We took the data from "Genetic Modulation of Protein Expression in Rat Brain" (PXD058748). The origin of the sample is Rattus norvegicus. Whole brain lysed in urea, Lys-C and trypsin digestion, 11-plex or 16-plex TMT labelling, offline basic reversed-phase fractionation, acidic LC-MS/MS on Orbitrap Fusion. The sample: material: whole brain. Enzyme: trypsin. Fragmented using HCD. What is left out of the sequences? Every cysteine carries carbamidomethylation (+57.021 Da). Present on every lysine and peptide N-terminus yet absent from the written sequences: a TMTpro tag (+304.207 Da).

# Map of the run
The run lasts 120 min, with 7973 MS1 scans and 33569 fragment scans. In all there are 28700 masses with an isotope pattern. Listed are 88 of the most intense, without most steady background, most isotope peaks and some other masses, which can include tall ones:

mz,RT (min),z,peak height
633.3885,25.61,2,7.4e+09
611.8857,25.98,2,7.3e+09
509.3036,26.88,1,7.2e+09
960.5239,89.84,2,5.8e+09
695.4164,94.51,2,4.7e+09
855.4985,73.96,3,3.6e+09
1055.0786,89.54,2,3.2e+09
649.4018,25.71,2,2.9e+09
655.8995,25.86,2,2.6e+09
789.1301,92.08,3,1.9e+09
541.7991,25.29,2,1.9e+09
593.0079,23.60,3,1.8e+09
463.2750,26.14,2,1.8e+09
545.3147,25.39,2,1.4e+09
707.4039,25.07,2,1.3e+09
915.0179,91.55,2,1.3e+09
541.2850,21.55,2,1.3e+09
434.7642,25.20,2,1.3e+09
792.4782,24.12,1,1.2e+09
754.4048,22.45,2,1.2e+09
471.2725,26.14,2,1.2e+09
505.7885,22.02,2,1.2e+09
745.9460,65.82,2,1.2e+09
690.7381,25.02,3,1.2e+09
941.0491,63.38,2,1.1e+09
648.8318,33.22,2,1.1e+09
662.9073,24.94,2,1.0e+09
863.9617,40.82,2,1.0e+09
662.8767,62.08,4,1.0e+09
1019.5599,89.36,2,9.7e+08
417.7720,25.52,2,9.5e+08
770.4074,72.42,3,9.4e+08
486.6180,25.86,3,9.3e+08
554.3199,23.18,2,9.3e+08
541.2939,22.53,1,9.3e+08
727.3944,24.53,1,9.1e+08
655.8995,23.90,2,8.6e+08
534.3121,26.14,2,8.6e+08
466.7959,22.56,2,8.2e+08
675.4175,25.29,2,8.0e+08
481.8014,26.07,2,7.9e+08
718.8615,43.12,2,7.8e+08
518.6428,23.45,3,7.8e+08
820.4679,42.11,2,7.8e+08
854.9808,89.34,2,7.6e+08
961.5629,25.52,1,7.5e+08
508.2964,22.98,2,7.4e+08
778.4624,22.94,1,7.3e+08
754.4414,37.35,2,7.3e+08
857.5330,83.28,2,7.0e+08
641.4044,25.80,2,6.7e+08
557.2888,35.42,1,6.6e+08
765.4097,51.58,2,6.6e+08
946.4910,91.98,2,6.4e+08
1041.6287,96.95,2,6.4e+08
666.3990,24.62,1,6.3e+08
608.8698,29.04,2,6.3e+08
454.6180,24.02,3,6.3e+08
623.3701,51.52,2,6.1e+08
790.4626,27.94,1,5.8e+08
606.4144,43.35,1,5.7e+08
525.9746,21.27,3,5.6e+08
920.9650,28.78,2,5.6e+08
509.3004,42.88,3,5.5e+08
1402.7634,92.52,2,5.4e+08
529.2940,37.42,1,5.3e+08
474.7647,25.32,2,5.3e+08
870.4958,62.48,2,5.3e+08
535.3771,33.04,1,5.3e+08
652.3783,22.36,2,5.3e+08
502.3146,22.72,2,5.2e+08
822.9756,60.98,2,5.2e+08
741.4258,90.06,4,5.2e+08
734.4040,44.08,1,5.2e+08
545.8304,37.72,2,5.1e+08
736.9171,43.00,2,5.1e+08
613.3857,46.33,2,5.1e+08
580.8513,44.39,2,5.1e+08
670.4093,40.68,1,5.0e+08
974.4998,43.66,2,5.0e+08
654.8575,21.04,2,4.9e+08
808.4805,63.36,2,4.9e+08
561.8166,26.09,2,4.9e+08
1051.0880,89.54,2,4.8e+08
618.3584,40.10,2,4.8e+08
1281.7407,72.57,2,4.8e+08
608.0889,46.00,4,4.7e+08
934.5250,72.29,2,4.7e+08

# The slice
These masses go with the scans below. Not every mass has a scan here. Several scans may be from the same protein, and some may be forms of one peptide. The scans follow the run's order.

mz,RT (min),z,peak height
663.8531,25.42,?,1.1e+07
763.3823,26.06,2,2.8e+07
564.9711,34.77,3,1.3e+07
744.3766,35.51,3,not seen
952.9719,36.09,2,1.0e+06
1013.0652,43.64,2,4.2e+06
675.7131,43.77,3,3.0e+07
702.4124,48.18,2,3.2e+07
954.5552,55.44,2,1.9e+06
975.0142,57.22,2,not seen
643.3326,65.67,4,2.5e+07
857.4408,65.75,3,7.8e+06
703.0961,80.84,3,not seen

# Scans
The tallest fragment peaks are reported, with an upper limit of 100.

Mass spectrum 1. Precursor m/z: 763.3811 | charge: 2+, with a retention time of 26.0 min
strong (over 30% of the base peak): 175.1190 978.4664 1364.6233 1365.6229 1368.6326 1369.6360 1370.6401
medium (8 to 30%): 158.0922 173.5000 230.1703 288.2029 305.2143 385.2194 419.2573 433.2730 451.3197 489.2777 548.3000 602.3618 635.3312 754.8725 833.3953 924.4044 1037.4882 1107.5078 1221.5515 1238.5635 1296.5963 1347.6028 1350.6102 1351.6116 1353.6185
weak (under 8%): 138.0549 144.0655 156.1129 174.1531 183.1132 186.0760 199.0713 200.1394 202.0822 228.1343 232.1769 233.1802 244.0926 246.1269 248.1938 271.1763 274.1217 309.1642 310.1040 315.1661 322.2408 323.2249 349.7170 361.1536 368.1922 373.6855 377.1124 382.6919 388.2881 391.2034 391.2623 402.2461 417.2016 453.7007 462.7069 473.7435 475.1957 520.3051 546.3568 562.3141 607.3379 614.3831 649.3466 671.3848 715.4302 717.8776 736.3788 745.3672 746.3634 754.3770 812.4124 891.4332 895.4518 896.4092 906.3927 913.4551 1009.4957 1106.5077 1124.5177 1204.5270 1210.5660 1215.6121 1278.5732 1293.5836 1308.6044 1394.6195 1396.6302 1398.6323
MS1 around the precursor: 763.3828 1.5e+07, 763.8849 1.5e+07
Peptide: NESECLSNIR [0.99]
Peak labels:
- y1-NH3, 158.09
- y1, 175.12
- y2-NH3, 271.18
- y2, 288.20
- intact tag, 305.21
- internal LSN, 315.17
- internal CLS, 361.15
- internal SEC, 377.11
- y3-NH3, 385.22
- a1, 391.26
- y3, 402.25
- b1, 419.26
- internal CLSN, 475.20
- y4, 489.28
- a2, 520.31
- b2, 548.30
- y5, 602.36
- a3, 607.34
- b3, 635.33
- y6-NH3, 745.37
- b4-H2O, 746.36
- p-H2O++, 754.38
- p-NH3++, 754.87
- y7, 891.43
- a5, 896.41
- b5-H2O, 906.39
- b5, 924.40
- y8, 978.47
- a6, 1009.50
- b6, 1037.49
- b7-H2O, 1106.51
- y9, 1107.51
- b7, 1124.52
- a8, 1210.57
- b8, 1238.56

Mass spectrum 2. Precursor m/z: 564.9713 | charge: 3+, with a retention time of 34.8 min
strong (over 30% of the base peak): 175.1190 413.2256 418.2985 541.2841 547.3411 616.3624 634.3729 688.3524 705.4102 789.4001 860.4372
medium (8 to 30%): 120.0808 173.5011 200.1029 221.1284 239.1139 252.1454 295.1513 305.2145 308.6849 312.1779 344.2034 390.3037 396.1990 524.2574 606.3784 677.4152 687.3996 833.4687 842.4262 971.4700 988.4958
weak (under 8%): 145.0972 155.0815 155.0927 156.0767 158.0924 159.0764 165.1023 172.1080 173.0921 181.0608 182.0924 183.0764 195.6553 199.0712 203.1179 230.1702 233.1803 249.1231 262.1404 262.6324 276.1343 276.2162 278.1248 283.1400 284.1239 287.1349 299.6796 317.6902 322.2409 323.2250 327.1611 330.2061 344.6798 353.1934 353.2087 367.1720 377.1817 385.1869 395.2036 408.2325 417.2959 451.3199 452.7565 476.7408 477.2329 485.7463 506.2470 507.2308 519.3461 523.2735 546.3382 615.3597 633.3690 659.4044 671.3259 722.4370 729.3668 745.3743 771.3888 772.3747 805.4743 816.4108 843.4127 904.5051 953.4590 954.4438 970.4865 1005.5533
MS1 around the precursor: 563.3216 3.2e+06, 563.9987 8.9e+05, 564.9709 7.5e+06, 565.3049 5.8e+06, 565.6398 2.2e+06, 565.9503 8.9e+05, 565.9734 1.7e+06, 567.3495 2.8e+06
Peptide: LESAQATFQTHR [0.99]
Peak labels:
- immonium F, 120.08
- internal AT-CO, 145.10
- internal AT-H2O, 155.08
- y1-NH3, 158.09
- internal SA, 159.08
- internal AQ-CO, 172.11
- internal AT, 173.09
- y1, 175.12
- internal AQ, 200.10
- internal TF-CO, 221.13
- internal TH, 239.11
- internal TF, 249.12
- y4-H2O++, 262.14
- y4-NH3++, 262.63
- internal FQ, 276.13
- internal SAQ, 287.13
- y2-NH3, 295.15
- intact tag, 305.21
- y2, 312.18
- y5++, 344.68
- internal QTH, 367.17
- internal TFQ, 377.18
- a1, 390.30
- y6++, 395.20
- y3-NH3, 396.20
- y3, 413.23
- b1, 418.30
- y8-H2O++, 485.75
- a2, 519.35
- y4-H2O, 523.27
- y4-NH3, 524.26
- y4, 541.28
- b2, 547.34
- a3, 606.38
- b3-H2O, 616.36
- b3, 634.37
- y5-NH3, 671.33
- a4, 677.42
- b4-H2O, 687.40
- y5, 688.35
- b4, 705.41
- y6-H2O, 771.39
- y6-NH3, 772.37
- y6, 789.40
- a5, 805.47
- b5, 833.47
- y7-H2O, 842.43
- y7-NH3, 843.41
- y7, 860.44
- b6, 904.51
- y8-H2O, 970.49
- y8-NH3, 971.47
- y8, 988.50
- b7, 1005.55

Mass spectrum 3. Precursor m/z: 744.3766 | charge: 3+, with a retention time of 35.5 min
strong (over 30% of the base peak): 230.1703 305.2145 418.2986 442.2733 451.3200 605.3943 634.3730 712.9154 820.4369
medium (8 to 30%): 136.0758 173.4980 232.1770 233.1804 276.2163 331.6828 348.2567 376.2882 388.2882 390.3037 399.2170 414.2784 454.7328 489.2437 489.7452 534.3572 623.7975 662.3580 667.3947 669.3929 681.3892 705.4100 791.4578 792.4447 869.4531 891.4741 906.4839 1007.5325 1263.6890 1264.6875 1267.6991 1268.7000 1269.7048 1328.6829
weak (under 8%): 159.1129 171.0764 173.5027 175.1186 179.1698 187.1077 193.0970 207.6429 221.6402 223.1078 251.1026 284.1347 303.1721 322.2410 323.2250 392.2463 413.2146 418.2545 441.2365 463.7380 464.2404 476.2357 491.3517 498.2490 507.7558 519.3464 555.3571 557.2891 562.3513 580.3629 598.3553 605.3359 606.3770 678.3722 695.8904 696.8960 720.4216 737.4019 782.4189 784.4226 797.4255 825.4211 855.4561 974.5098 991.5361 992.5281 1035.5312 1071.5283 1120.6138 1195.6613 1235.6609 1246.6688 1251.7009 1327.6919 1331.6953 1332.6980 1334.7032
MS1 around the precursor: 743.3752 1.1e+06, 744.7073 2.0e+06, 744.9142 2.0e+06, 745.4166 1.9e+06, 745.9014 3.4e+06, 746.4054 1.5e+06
Peptide: HYGYTSYSVSDSEK [0.99]
Peak labels:
- immonium Y, 136.08
- b1++, 221.64
- b2++, 303.17
- intact tag, 305.21
- b3++, 331.68
- b4++, 413.21
- a1, 414.28
- b1, 442.27
- y1, 451.32
- b5-H2O++, 454.73
- b5++, 463.74
- b6-H2O++, 498.25
- y2-H2O, 562.35
- y2, 580.36
- b2, 605.34
- b3, 662.36
- y3, 667.39
- y4, 782.42
- a4, 797.43
- b4, 825.42
- y5, 869.45

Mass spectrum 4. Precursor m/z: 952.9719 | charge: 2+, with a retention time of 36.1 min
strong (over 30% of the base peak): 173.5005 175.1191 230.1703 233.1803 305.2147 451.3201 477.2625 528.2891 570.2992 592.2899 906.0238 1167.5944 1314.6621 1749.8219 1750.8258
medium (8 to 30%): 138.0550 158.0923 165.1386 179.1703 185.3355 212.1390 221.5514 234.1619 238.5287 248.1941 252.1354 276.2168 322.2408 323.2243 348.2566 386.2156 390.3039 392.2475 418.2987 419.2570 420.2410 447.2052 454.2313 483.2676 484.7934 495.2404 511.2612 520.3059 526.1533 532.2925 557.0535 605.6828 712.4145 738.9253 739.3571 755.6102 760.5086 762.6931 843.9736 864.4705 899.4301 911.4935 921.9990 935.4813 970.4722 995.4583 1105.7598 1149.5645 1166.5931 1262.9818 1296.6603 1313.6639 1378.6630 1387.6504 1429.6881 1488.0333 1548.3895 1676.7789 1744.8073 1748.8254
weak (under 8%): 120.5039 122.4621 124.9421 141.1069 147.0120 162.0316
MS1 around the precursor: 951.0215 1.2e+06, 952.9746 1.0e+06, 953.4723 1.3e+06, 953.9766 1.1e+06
Peptide: GDDFPVANGAEPAGQR [0.90]
Peak labels:
- y1-NH3, 158.09
- y1, 175.12
- intact tag, 305.21
- b2, 477.26
- y5-NH3, 511.26
- y5, 528.29
- b3, 592.29
- b4, 739.36
- y9, 899.43
- b6, 935.48
- y10, 970.47
- y12-NH3, 1149.56
- y12, 1166.59
- y13, 1313.66

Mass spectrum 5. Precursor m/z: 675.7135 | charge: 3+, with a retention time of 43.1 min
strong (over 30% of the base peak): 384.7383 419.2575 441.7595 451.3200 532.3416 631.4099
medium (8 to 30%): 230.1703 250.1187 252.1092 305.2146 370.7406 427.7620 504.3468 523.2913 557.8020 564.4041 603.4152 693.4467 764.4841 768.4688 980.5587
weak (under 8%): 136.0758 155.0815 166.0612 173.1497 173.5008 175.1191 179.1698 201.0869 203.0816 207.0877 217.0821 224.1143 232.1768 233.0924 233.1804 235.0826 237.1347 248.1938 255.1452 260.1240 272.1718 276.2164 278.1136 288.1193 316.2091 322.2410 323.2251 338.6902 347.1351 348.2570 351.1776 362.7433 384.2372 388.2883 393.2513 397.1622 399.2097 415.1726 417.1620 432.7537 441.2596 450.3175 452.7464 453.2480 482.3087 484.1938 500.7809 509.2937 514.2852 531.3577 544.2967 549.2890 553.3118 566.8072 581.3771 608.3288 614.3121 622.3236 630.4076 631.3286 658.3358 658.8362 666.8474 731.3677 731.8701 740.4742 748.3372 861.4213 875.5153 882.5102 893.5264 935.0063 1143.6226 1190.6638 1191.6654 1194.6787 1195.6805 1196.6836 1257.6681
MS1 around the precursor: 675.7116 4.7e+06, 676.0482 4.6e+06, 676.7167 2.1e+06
Peptide: NIVHNYSEAEIK [0.99]
Peak labels:
- immonium Y, 136.08
- internal EA, 201.09
- internal SE, 217.08
- internal HN-CO, 224.11
- internal VH, 237.13
- internal NY-CO, 250.12
- internal HN, 252.11
- internal NY, 278.11
- internal SEA, 288.12
- intact tag, 305.21
- internal VHN, 351.18
- b4++, 384.74
- internal HNY, 415.17
- internal SEAE, 417.16
- b1, 419.26
- b5-H2O++, 432.75
- b5++, 441.76
- y1, 451.32
- a2, 504.35
- b6-H2O++, 514.29
- b6++, 523.29
- b2, 532.34
- b7-H2O++, 557.80
- y2, 564.40
- b7++, 566.81
- a3, 603.42
- b8-H2O++, 622.32
- b8++, 631.33
- b3, 631.41
- b9-NH3++, 658.34
- b9-NH3++ iso1, 658.84
- b9++, 666.85
- y3, 693.45
- b10++, 731.37
- b10++ iso1, 731.87
- a4, 740.47
- y4, 764.48
- b4, 768.47
- y5-H2O, 875.52
- b5, 882.51
- y5, 893.53
- y6, 980.56
- y7, 1143.62
- y8, 1257.67

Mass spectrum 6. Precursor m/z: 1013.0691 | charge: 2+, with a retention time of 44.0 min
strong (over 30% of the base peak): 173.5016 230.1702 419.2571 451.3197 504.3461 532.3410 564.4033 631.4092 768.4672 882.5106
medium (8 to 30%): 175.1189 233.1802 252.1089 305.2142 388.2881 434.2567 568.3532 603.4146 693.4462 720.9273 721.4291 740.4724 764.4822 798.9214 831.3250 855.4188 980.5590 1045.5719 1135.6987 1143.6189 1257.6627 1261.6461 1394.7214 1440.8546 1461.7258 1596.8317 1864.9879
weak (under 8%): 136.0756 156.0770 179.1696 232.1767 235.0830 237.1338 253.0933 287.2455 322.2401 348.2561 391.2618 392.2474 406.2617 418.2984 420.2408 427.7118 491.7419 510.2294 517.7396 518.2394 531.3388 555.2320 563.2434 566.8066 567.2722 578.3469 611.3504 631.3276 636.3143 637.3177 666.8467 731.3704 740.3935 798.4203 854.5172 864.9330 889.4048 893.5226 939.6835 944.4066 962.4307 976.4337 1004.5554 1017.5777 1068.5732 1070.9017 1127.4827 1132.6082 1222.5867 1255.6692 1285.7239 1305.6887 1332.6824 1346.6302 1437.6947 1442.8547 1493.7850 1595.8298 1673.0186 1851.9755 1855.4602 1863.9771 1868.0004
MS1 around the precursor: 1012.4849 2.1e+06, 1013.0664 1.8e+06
The same neutral mass as scan 5, at another charge. Recurring here: scan 5's y1, y2, y3, y4, y5, y6, y7 and y8.
Peptide: NIVHNYSEAEIK [0.99]
Peak labels:
- immonium Y, 136.08
- internal VH, 237.13
- internal HN, 252.11
- intact tag, 305.21
- a1, 391.26
- b1, 419.26
- y1, 451.32
- a2, 504.35
- b2, 532.34
- y2, 564.40
- b7++, 566.81
- a3, 603.41
- b8++, 631.33
- b3, 631.41
- b9++, 666.85
- y3, 693.45
- b10++, 731.37
- a4, 740.47
- y4, 764.48
- b4, 768.47
- a5, 854.52
- b5, 882.51
- y5, 893.52
- y6, 980.56
- p-NH3++, 1004.56
- a6, 1017.58
- b6, 1045.57
- b7, 1132.61
- y7, 1143.62
- y8, 1257.66
- b8, 1261.65
- b9, 1332.68
- y9, 1394.72
- b10, 1461.73
- y10, 1493.79

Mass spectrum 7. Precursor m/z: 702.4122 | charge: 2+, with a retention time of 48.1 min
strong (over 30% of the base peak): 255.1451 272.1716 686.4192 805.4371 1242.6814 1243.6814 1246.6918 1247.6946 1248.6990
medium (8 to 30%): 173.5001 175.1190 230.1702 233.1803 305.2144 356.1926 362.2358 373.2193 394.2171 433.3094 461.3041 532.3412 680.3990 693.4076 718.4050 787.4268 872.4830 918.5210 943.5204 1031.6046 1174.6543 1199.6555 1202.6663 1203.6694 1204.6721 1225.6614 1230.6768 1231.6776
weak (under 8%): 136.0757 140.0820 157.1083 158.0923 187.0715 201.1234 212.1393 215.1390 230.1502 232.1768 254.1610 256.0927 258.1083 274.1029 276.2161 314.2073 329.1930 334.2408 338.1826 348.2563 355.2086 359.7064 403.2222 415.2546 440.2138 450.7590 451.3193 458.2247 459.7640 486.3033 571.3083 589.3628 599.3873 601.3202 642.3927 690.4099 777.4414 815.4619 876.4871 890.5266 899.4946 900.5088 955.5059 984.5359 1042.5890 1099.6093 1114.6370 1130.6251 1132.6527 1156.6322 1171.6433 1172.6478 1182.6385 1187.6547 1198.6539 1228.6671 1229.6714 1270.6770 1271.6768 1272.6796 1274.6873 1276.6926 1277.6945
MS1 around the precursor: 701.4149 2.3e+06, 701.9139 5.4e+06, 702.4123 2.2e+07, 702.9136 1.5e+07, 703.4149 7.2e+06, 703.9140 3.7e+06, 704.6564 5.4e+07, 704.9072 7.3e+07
Peptide: GVAGESLLTPR [0.99]
Peak labels:
- y1-H2O, 157.11
- y1-NH3, 158.09
- y1, 175.12
- y2-H2O, 254.16
- y2-NH3, 255.15
- internal GES-H2O, 256.09
- internal AGE, 258.11
- y2, 272.17
- internal GES, 274.10
- intact tag, 305.21
- internal SLL, 314.21
- a1, 334.24
- y3-H2O, 355.21
- y3-NH3, 356.19
- b1, 362.24
- y3, 373.22
- internal SLLT, 415.25
- a2, 433.31
- b2, 461.30
- y4, 486.30
- b3, 532.34
- b4, 589.36
- y5, 599.39
- y6, 686.42
- a5, 690.41
- p-H2O++, 693.41
- b5, 718.41
- a6, 777.44
- b6-H2O, 787.43
- b6, 805.44
- y7, 815.46
- y8, 872.48
- a7, 890.53
- b7-H2O, 900.51
- b7, 918.52
- y9, 943.52
- b8, 1031.60
- y10, 1042.59
- b9-H2O, 1114.64
- b9, 1132.65

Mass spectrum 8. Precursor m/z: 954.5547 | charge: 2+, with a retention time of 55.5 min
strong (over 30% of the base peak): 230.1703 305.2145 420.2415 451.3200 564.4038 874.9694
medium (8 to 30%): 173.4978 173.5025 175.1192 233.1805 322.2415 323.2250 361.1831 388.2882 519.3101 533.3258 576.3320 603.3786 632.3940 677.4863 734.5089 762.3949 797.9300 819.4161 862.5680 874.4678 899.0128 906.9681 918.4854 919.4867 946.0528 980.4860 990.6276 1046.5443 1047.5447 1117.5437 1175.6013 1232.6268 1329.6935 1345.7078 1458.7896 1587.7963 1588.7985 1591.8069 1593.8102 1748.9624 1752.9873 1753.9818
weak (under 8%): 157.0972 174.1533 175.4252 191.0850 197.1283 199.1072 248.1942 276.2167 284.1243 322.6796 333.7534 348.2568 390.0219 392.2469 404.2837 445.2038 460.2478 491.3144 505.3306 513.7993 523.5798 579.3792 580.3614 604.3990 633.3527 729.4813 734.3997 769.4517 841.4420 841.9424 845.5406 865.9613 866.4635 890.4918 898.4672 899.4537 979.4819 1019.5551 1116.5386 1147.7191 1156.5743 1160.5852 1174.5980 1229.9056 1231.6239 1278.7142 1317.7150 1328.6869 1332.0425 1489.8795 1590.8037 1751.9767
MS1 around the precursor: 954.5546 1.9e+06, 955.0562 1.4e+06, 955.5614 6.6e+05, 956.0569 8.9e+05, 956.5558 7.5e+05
Peptide: DVGGEGVQQGLLK [0.99]
Peak labels:
- intact tag, 305.21
- a1, 392.25
- b1, 420.24
- y1, 451.32
- a2, 491.31
- b2, 519.31
- y2, 564.40
- b3, 576.33
- b4, 633.35
- y3, 677.49
- a5, 734.40
- y4, 734.51
- b5, 762.39
- b6, 819.42
- y5-NH3, 845.54
- y5, 862.57
- a7, 890.49
- b7, 918.49
- b7 iso1, 919.49
- y6, 990.63
- b8, 1046.54
- b8 iso1, 1047.54
- b9, 1174.60
- b9 iso1, 1175.60
- b10, 1231.62

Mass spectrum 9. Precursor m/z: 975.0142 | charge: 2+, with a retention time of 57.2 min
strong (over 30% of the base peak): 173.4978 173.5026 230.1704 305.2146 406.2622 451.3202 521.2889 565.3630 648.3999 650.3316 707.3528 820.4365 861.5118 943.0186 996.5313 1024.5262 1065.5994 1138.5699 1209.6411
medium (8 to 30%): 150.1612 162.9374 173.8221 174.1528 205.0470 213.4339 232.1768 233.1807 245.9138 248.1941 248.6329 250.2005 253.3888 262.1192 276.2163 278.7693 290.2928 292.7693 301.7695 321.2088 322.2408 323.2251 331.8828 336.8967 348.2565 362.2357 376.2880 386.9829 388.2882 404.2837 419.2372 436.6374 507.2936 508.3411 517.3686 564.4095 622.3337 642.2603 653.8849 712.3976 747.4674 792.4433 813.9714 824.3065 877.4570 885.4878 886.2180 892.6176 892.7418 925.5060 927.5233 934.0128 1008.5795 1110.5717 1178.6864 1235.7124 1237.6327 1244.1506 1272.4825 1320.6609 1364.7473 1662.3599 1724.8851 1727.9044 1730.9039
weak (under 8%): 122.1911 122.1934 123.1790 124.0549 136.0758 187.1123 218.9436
Peptide: TDEGLGFNVM(+15.99)GGK [0.99]
Peak labels:
- intact tag, 305.21
- b1, 406.26
- y1, 451.32
- y2, 508.34
- b2, 521.29
- y3, 565.36
- a3, 622.33
- y4-CH4SO, 648.40
- b3, 650.33
- b4, 707.35
- y4, 712.40
- y5-CH4SO, 747.47
- a5, 792.44
- b5, 820.44
- y6-CH4SO, 861.51
- b6, 877.46
- y6, 925.51
- p-CH4SO++, 943.02
- a7, 996.53
- y7-CH4SO, 1008.58
- b7, 1024.53
- y8-CH4SO, 1065.60
- a8, 1110.57
- b8, 1138.57
- y9-CH4SO, 1178.69
- a9, 1209.64
- y10-CH4SO, 1235.71
- b9, 1237.63
- y11-CH4SO, 1364.75

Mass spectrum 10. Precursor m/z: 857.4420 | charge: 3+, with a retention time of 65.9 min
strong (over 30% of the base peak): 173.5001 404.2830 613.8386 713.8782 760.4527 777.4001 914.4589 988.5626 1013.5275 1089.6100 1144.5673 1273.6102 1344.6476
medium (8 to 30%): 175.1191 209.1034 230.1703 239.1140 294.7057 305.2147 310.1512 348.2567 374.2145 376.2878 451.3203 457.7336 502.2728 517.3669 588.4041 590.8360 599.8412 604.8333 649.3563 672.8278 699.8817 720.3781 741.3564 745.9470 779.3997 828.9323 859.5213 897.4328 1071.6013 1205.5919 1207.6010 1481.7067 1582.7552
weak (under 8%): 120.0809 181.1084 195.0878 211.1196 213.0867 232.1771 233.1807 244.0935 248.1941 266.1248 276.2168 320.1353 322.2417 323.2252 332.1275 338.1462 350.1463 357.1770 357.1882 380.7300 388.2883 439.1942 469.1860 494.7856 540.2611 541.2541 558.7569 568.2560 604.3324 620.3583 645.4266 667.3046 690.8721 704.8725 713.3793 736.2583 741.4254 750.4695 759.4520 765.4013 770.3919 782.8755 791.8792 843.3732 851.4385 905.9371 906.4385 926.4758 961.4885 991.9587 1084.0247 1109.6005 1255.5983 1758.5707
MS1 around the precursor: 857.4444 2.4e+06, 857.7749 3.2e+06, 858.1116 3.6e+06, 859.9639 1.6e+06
Peptide: VLAGDVETHAEMVHGAFQAQR [0.99]
Peak labels:
- immonium F, 120.08
- y1, 175.12
- internal HA-CO, 181.11
- internal HG, 195.09
- internal HA, 209.10
- internal TH-CO, 211.12
- internal TH, 239.11
- internal AGD, 244.09
- internal HGA, 266.12
- intact tag, 305.21
- internal THA, 310.15
- internal HAE-H2O, 320.14
- internal AEM, 332.13
- internal HAE, 338.15
- internal LAGD, 357.18
- y3-NH3, 357.19
- y3, 374.21
- a1, 376.29
- b1, 404.28
- internal ETHA, 439.19
- y8++, 457.73
- internal HAEM, 469.19
- y4, 502.27
- b2, 517.37
- b3, 588.40
- b9-H2O++, 604.83
- b9++, 613.84
- b4, 645.43
- b10++, 649.36
- y12++, 672.83
- b11-H2O++, 704.87
- b11++, 713.88
- y6, 720.38
- y13++, 741.36
- b5, 760.45
- b12-H2O++, 770.39
- y7, 777.40
- b12++, 779.40
- y14-H2O++, 782.88
- y14++, 791.88
- b13++, 828.93
- p-H2O+++, 851.44
- b6, 859.52
- y8-NH3, 897.43
- y16++, 905.94
- y16++ iso1, 906.44
- y8, 914.46
- b16++, 961.49
- b7, 988.56
- y18++, 991.96
- y9, 1013.53
- b8-H2O, 1071.60
- y20++, 1084.02
- b8, 1089.61
- y10, 1144.57
- y11-H2O, 1255.60
- y11, 1273.61
- y12, 1344.65
- y13, 1481.71
- y14, 1582.76

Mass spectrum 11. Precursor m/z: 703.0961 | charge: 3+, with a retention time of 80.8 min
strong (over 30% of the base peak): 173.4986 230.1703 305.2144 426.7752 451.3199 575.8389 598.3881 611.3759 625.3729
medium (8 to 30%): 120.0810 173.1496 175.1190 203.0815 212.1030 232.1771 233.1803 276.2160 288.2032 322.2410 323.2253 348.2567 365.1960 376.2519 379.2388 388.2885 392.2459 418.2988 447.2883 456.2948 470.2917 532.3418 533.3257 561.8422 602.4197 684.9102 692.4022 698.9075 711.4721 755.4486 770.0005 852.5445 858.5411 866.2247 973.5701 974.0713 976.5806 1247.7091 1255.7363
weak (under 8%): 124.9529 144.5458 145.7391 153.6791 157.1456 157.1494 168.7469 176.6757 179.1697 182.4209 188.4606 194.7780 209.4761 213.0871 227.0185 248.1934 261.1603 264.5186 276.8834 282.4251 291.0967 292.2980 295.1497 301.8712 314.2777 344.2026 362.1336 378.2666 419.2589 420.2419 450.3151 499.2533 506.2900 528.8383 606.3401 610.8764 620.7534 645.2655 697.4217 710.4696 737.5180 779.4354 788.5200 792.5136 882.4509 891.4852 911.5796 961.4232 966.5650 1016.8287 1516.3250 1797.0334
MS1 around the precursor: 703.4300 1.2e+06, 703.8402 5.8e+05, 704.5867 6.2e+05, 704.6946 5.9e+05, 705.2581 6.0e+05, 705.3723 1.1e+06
Peptide: KDSPNVFLFK [0.99]
Peak labels:
- immonium F, 120.08
- intact tag, 305.21
- b2++, 426.78
- y1, 451.32
- b3++, 470.29
- b5++, 575.84
- y2, 598.39
- b6++, 625.37
- p-NH3+++, 697.42
- b7++, 698.91
- y3, 711.47
- b1, 737.52
- b8++, 755.45
- b2, 852.54
- y4, 858.54
- a3, 911.58
- y8, 1255.74

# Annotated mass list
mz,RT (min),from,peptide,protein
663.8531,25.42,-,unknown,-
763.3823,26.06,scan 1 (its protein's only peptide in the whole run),NESECLSNIR,Arhgef7 (rests on one peptide)
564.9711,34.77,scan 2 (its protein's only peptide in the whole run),LESAQATFQTHR,Arfip2 (rests on one peptide)
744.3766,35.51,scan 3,HYGYTSYSVSDSEK,Ctsb
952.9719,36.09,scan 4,GDDFPVANGAEPAGQR,Epn3
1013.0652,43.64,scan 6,NIVHNYSEAEIK,Epn3 (or a close relative)
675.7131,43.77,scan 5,NIVHNYSEAEIK,Epn3 (or a close relative)
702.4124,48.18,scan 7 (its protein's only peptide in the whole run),GVAGESLLTPR,Abhd3 (rests on one peptide)
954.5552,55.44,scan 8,DVGGEGVQQGLLK,Clpx
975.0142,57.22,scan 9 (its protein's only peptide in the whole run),TDEGLGFNVM(+15.99)GGK,Lin7a (rests on one peptide)
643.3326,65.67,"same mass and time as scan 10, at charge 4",VLAGDVETHAEMVHGAFQAQR,Cap2
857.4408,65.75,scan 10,VLAGDVETHAEMVHGAFQAQR,Cap2
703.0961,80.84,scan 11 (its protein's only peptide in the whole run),KDSPNVFLFK,Cnr1 (rests on one peptide)

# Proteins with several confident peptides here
- Scans 4, 5 and 6: 2 peptides of Epsin-3 (Epn3, Q4V882). These scans cover residues 12-23 and 227-242 of its 608 residues. 1 of the peptides could also come from a close relative.